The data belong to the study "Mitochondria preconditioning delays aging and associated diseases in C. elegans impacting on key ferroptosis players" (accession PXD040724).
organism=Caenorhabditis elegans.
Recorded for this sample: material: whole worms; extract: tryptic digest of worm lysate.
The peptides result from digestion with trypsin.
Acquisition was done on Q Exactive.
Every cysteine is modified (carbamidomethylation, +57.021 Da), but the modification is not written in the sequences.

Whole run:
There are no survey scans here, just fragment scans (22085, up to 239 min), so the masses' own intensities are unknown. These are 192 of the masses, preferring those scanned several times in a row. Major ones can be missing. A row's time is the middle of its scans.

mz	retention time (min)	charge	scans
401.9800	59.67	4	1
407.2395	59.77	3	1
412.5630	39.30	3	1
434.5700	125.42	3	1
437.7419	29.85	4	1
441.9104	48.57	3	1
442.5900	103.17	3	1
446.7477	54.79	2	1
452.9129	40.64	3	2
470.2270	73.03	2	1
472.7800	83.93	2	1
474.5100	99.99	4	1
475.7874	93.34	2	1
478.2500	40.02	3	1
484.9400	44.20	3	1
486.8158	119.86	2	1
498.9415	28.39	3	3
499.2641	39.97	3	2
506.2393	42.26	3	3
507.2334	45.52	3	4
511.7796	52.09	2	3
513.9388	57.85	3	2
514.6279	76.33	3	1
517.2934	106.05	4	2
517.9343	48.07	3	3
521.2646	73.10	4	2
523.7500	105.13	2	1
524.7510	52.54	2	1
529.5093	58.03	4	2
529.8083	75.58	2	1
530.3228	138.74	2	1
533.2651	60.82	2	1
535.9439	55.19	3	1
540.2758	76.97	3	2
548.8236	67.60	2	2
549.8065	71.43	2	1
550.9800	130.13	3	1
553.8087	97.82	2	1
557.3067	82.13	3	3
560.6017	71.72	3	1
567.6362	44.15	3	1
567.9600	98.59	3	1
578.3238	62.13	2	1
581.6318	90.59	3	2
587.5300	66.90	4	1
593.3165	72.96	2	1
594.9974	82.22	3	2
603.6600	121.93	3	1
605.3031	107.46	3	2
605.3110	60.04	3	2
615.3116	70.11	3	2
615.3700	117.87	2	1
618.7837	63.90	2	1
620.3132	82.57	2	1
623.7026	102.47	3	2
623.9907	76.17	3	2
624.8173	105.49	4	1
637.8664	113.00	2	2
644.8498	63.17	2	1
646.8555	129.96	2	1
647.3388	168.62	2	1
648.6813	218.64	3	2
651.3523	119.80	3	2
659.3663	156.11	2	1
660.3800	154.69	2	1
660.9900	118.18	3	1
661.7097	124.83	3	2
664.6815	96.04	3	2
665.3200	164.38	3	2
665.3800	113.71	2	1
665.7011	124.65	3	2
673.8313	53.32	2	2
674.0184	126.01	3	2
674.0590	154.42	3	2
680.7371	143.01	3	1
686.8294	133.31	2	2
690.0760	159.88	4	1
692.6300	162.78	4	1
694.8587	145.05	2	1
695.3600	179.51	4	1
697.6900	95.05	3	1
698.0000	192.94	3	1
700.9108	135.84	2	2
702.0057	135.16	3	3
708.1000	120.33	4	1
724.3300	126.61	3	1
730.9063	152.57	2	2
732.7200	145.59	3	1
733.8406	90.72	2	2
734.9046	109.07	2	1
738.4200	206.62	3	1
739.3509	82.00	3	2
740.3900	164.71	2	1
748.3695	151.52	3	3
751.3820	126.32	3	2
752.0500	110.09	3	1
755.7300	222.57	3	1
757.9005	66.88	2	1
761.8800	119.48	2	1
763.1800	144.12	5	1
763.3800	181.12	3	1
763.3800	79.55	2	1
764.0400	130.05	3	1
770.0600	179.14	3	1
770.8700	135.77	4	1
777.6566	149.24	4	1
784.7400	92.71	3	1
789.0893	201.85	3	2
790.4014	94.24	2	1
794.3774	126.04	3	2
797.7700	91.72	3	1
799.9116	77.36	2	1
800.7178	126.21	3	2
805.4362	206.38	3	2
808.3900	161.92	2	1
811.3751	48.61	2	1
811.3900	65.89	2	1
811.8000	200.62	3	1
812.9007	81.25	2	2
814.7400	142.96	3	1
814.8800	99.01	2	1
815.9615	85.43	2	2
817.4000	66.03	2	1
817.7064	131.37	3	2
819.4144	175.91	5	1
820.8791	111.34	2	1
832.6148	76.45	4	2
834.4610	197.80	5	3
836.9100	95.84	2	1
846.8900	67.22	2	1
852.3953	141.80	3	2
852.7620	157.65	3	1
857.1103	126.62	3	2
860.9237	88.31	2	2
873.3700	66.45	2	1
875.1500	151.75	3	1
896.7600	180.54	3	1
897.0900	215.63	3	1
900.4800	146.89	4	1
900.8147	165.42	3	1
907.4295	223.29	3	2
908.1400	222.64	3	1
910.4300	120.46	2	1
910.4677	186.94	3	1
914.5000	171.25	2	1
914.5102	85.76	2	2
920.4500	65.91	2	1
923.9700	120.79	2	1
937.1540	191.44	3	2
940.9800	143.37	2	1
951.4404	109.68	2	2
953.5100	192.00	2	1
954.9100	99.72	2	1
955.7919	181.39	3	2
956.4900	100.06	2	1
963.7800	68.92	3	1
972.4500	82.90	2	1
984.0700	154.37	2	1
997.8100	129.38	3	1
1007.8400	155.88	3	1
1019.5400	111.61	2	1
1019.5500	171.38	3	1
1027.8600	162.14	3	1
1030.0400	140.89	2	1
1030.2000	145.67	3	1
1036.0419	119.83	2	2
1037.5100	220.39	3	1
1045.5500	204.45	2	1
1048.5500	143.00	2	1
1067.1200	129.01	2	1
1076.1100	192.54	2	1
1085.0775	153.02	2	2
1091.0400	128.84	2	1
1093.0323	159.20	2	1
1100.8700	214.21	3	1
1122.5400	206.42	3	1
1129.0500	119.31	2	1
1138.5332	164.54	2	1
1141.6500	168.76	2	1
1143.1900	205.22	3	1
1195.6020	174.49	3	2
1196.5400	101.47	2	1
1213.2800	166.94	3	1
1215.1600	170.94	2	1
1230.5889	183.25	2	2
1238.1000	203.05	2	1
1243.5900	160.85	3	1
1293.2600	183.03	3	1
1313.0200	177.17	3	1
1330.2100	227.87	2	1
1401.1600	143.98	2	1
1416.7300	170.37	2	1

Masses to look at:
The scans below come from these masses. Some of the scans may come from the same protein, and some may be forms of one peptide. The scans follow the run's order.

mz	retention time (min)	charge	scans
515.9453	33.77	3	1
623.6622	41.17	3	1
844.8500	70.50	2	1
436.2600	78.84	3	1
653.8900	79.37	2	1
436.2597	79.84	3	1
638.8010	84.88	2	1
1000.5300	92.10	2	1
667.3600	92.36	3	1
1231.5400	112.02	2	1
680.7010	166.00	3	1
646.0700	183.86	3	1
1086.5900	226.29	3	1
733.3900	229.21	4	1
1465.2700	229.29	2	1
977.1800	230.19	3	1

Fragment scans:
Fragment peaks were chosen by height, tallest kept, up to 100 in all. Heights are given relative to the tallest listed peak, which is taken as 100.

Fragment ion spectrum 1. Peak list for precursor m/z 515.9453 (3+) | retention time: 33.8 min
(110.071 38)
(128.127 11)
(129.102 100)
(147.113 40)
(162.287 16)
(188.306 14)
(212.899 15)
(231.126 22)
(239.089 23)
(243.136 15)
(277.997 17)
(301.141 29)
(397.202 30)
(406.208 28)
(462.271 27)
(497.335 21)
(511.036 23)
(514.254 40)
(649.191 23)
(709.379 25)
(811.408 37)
Explained peaks: y1 (147.113), y4 (462.271), y7 (811.408), y7²⁺ (406.208), y1-H2O (129.102), y7-H2O²⁺ (397.202), imm. H (110.071)
Proposed sequence: KHLEINPDHAIMK 90%
Source protein: Heat shock protein 90 (hsp-90, Q18688)

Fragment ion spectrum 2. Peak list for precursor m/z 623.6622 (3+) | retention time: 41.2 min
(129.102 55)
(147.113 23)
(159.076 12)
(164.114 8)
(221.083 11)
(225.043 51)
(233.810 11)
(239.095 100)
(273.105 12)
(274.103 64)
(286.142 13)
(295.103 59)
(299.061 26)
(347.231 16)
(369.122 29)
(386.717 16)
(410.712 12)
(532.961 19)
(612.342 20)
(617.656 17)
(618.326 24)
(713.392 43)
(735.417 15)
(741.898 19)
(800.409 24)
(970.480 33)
Explained peaks: y1 (147.113), y3 (347.231), y5 (612.342), y6 (713.392), y8 (970.480), y13²⁺ (741.898), b2 (159.076), b3 (274.103), b8 (800.409), y1-H2O (129.102), parent-H2O³⁺ (617.656), internal GDL (286.142)
Proposed sequence: TGDLKEGVVEQTHQSLK 99%
Source protein: RutC family protein C23G10.2 (C23G10.2, Q10121)

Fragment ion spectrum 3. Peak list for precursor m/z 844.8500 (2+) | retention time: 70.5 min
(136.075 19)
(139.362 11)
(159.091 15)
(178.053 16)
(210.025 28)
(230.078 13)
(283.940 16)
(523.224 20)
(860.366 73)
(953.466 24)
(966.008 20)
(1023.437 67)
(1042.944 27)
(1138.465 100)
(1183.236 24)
Explained peaks: y8 (860.366), y9 (1023.437), y10 (1138.465), imm. Y (136.075), imm. W (159.091)
Proposed sequence: YGSGWDYSSSYSSSR 60% or anything else 40%
Source protein: Uncharacterized protein F15G9.1 (F15G9.1, Q10033), if the peptide is right

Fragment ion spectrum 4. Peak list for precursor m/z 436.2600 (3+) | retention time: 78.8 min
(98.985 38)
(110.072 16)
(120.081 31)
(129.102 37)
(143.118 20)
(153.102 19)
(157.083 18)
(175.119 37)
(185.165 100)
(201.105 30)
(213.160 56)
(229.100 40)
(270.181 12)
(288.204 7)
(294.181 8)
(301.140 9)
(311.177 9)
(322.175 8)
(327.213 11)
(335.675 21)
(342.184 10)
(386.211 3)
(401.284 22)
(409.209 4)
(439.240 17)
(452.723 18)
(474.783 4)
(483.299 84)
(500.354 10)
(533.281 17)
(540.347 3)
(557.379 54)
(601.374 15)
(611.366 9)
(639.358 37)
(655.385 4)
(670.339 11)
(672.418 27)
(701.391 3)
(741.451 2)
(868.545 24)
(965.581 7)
Explained peaks: y1 (175.119), y5 (601.374), y6 (672.418), y8 (868.545), y9 (965.581), y9²⁺ (483.299), b2 (229.100), b3 (342.184), b4 (439.240), y6-NH3 (655.385), y9-NH3²⁺ (474.783), a2 (201.105), internal PPV (294.181)
Proposed sequence: PMLPPVANALKR 98%
Source protein: RutC family protein C23G10.2 (C23G10.2, Q10121)
Looks chimeric with: GLRPSQIGVILR, charge 3, m/z 436.94; its peaks: y2 (288.204), b3 (327.213), y3 (401.284), y4 (500.354), y5 (557.379), b6 (639.358)

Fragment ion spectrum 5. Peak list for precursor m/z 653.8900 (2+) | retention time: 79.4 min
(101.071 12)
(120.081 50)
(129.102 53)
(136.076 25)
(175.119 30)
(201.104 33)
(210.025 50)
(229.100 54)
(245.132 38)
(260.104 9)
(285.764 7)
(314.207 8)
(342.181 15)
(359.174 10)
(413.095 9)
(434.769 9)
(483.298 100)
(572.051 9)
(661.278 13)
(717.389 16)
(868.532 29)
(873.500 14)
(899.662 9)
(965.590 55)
Same neutral mass as scan 4, in a different charge state. Recurring here: that scan's b2, b3, y1, y8, y9 and y9²⁺.
Explained peaks: y1 (175.119), y8 (868.532), y8²⁺ (434.769), y9 (965.590), y9²⁺ (483.298), b2 (229.100), b3 (342.181), a2 (201.104), internal ML (245.132)
Proposed sequence: PMLPPVANALKR 90%
Source protein: RutC family protein C23G10.2 (C23G10.2, Q10121)

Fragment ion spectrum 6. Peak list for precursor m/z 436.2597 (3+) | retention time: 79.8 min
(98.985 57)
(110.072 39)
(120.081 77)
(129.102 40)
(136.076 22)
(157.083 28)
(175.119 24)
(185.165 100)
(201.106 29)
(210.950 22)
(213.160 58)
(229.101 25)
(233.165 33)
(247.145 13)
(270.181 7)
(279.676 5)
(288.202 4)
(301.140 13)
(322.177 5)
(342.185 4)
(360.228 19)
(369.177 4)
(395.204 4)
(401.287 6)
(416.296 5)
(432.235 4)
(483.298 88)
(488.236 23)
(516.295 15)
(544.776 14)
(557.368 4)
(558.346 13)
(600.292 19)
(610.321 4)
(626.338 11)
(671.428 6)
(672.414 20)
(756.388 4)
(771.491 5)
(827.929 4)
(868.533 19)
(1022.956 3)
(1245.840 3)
Same precursor as scan 4. Shared peaks include scan 4's b2, b3, y1, y6, y8 and y9²⁺.
Explained peaks: y1 (175.119), y3 (416.296), y6 (672.414), y7 (771.491), y8 (868.533), y9²⁺ (483.298), y10³⁺ (360.228), b2 (229.101), b3 (342.185), a2 (201.106)
Proposed sequence: PMLPPVANALKR 98%
Source protein: RutC family protein C23G10.2 (C23G10.2, Q10121)

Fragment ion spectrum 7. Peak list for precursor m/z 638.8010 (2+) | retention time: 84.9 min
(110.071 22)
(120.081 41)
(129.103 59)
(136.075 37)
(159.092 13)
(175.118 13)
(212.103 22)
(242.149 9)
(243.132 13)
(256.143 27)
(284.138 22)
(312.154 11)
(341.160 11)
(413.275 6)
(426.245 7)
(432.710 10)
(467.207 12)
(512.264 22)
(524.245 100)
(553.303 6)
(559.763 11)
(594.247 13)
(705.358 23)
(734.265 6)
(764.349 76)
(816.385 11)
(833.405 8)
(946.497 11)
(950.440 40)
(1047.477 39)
Explained peaks: y1 (175.118), y4 (594.247), y6 (764.349), y7 (950.440), y8 (1047.477), y8²⁺ (524.245), y9²⁺ (559.763), y7-NH3²⁺ (467.207), b3-H2O (212.103), internal IQ (242.149), internal PW-CO (256.143), internal PW (284.138), internal PWG (341.160), imm. W (159.092)
Proposed sequence: ASAPWGIQCMR 99%
Source protein: Stomatin-like protein stl-1 (stl-1, H2FLJ1)

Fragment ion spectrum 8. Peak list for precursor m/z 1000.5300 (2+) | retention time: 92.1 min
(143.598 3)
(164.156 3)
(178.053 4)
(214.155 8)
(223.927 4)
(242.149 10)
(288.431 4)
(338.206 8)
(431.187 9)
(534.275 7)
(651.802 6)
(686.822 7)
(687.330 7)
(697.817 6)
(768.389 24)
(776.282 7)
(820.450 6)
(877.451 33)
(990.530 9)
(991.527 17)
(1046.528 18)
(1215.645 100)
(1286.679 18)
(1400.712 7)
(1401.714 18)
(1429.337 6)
Explained peaks: y8 (877.451), y9 (990.530), y12 (1215.645), y13 (1286.679), y14 (1400.712), b2 (242.149), b3-NH3 (338.206), b8-NH3 (768.389), a2 (214.155), parent-H2O²⁺ (991.527)
Proposed sequence: QIISSANAPGAIGPYSQAVR 90%
Source protein: RutC family protein C23G10.2 (C23G10.2, Q10121)

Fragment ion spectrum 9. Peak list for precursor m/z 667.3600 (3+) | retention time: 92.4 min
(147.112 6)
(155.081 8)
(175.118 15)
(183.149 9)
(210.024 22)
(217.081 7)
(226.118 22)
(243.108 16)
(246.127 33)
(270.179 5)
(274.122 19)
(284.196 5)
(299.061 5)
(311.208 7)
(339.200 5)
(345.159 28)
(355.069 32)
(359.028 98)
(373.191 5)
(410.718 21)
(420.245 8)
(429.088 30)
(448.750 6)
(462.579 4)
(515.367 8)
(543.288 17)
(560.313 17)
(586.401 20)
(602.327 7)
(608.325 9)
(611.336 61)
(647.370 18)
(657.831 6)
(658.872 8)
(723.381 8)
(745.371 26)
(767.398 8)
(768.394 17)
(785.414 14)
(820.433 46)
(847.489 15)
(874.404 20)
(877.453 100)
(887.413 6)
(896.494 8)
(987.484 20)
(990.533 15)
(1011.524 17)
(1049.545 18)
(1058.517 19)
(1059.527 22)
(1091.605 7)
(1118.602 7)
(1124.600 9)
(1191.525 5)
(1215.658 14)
The same neutral mass as scan 8, at another charge and at about the same time. Recurring here: scan 8's y8, y9 and y12.
Explained peaks: y1 (175.118), y5 (560.313), y6 (723.381), y7 (820.433), y7²⁺ (410.718), y8 (877.453), y9 (990.533), y11 (1118.602), y12 (1215.658), y12²⁺ (608.325), b8 (785.414), y5-NH3 (543.288), b8-H2O (767.398), b8-NH3 (768.394), internal APG (226.118), internal PGAI (339.200)
Proposed sequence: QIISSANAPGAIGPYSQAVR 90%
Source protein: RutC family protein C23G10.2 (C23G10.2, Q10121)
Looks chimeric with: TCKDLSTFSDSLNITATK, charge 3, m/z 668.00; its peaks: y1 (147.112), y4 (420.245), y6 (647.370), y8 (847.489), y10 (1049.545)

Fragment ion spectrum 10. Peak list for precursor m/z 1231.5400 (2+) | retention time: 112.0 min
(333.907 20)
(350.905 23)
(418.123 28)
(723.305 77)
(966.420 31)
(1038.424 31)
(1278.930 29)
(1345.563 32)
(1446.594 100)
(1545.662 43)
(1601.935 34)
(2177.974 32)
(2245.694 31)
Explained peaks: y6 (723.305), y8 (966.420), y11 (1345.563), y12 (1446.594), y13 (1545.662), y17²⁺ (1038.424), internal PCC (418.123)
Proposed sequence: LVSSPCCIVTSEYGWSANM[Oxidation]ER 90%
Source protein: Heat shock protein 90 (hsp-90, Q18688)

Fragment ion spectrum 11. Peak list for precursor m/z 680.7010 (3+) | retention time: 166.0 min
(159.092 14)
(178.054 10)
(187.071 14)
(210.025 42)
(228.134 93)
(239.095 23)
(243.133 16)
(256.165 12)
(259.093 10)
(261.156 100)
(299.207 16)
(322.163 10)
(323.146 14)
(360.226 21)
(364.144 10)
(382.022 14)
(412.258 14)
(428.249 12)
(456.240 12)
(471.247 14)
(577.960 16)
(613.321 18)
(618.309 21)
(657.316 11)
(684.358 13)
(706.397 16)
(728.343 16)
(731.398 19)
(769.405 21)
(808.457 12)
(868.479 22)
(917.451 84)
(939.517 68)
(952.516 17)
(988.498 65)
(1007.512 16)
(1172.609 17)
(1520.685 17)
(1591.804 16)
Explained peaks: y2 (261.156), y3 (360.226), y5 (618.309), y6 (731.398), y8 (917.451), y9 (988.498), y11 (1172.609), b3 (228.134), b5 (456.240), b8 (769.405), b9 (868.479), b10 (939.517), y4-H2O (471.247), a5 (428.249), internal GE (187.071), internal EI (243.133), internal AIA (256.165), internal EE (259.093)
Proposed sequence: GGLVEIEAVAIAGEIEEVKN 99%
Source protein: RutC family protein C23G10.2 (C23G10.2, Q10121)

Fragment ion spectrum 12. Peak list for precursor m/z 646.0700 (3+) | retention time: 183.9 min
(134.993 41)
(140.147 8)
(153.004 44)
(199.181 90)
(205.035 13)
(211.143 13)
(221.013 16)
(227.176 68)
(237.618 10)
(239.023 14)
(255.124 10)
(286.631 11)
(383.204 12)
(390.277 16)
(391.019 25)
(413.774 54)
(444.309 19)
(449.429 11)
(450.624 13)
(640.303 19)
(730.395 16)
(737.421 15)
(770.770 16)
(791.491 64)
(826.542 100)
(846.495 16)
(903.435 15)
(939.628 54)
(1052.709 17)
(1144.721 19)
Explained peaks: y7 (826.542), y7²⁺ (413.774), y8 (939.628), y9 (1052.709), b2 (227.176), b7 (737.421), a2 (199.181), internal LP (211.143)
Proposed sequence: ILEPGLNFLLPIIDKIK 90%
Source protein: Stomatin-like protein stl-1 (stl-1, H2FLJ1)

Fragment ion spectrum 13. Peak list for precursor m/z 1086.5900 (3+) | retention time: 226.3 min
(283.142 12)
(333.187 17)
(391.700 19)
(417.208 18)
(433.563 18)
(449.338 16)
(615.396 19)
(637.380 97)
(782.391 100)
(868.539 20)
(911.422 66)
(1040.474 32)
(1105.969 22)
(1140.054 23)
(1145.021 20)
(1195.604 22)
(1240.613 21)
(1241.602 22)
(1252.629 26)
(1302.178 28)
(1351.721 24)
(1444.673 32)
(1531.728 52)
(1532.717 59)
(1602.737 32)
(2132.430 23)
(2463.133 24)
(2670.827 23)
Explained peaks: y3 (333.187), y7 (782.391), y7²⁺ (391.700), y8 (911.422), y9 (1040.474), y11 (1240.613), y13 (1444.673), y14 (1531.728), y15 (1602.737), y22²⁺ (1195.604), b8 (868.539)
Proposed sequence: TVKDLVVLLFETALLASGFSLEEPQSHASR 90%
Source protein: Heat shock protein 90 (hsp-90, Q18688)

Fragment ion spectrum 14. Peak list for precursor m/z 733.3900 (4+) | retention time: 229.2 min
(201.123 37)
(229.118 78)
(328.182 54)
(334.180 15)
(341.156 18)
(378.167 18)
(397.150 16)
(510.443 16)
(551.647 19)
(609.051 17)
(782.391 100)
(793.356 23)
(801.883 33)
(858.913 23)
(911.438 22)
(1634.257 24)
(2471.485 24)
Explained peaks: y7 (782.391), y8 (911.438), y15²⁺ (801.883), b2 (229.118), b3 (328.182), y15-NH3²⁺ (793.356), a2 (201.123), internal FET (378.167)
Proposed sequence: DLVVLLFETALLASGFSLEEPQSHASR isolated at M+1 60% or anything else 40%
Source protein: Heat shock protein 90 (hsp-90, Q18688), if the peptide is right

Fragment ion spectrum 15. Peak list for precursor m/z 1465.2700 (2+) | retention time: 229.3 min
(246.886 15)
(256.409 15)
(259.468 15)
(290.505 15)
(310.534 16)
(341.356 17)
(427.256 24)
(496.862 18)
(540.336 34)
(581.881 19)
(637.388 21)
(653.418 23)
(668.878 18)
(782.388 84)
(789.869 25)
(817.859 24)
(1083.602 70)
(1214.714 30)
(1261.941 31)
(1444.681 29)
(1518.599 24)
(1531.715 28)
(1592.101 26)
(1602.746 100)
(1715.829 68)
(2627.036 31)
Compared with scan 13, this peptide measures about 328.22 Da lighter. The peaks in common include scan 13's y7, y13, y14 and y15.
Explained peaks: y7 (782.388), y13 (1444.681), y14 (1531.715), y15 (1602.746), y16 (1715.829), b4 (427.256), b5 (540.336), b6 (653.418), b11 (1214.714), b10-H2O (1083.602)
Proposed sequence: DLVVLLFETALLASGFSLEEPQSHASR 90%
Source protein: Heat shock protein 90 (hsp-90, Q18688)

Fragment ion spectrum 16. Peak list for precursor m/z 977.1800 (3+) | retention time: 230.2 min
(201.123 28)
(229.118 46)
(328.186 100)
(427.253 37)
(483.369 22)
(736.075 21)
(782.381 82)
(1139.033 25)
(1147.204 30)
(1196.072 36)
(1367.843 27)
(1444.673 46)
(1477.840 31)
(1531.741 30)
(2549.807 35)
The same neutral mass as scan 15, at another charge. The peaks in common include that scan's b4, y7 and y13.
Explained peaks: y7 (782.381), y13 (1444.673), b2 (229.118), b3 (328.186), b4 (427.253), a2 (201.123)
Proposed sequence: DLVVLLFETALLASGFSLEEPQSHASR 60% or anything else 40%
Source protein: Heat shock protein 90 (hsp-90, Q18688), if the peptide is right

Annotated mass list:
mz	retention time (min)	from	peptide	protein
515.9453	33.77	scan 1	KHLEINPDHAIMK	hsp-90
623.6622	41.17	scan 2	TGDLKEGVVEQTHQSLK	C23G10.2
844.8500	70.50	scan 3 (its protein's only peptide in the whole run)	YGSGWDYSSSYSSSR (uncertain)	F15G9.1, if the peptide is right (rests on one peptide)
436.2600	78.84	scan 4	PMLPPVANALKR	C23G10.2
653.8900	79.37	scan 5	PMLPPVANALKR	C23G10.2
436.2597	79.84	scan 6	PMLPPVANALKR	C23G10.2
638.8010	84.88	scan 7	ASAPWGIQCMR	stl-1
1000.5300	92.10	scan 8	QIISSANAPGAIGPYSQAVR	C23G10.2
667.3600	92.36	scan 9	QIISSANAPGAIGPYSQAVR	C23G10.2
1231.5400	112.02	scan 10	LVSSPCCIVTSEYGWSANM[Oxidation]ER	hsp-90
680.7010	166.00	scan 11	GGLVEIEAVAIAGEIEEVKN	C23G10.2
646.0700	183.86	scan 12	ILEPGLNFLLPIIDKIK	stl-1
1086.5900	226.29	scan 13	TVKDLVVLLFETALLASGFSLEEPQSHASR	hsp-90
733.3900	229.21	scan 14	DLVVLLFETALLASGFSLEEPQSHASR isolated at M+1 (uncertain)	hsp-90, if the peptide is right
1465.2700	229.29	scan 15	DLVVLLFETALLASGFSLEEPQSHASR	hsp-90
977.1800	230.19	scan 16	DLVVLLFETALLASGFSLEEPQSHASR (uncertain)	hsp-90, if the peptide is right

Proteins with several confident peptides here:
- Scans 1, 10, 13 and 15: 4 peptides of Heat shock protein 90 (hsp-90, Q18688). These scans cover residues 562-582, 602-614 and 628-657 of its 702 residues. Scans 14 and 16 may belong here too.
- Scans 2, 4, 5, 6, 8, 9 and 11: 4 peptides of RutC family protein C23G10.2 (C23G10.2, Q10121). These scans cover residues 2-13, 42-61, 78-94 and 152-171 of its 171 residues.
- Scans 7 and 12: 2 peptides of Stomatin-like protein stl-1 (stl-1, H2FLJ1). These scans cover residues 58-74 and 164-174 of its 324 residues.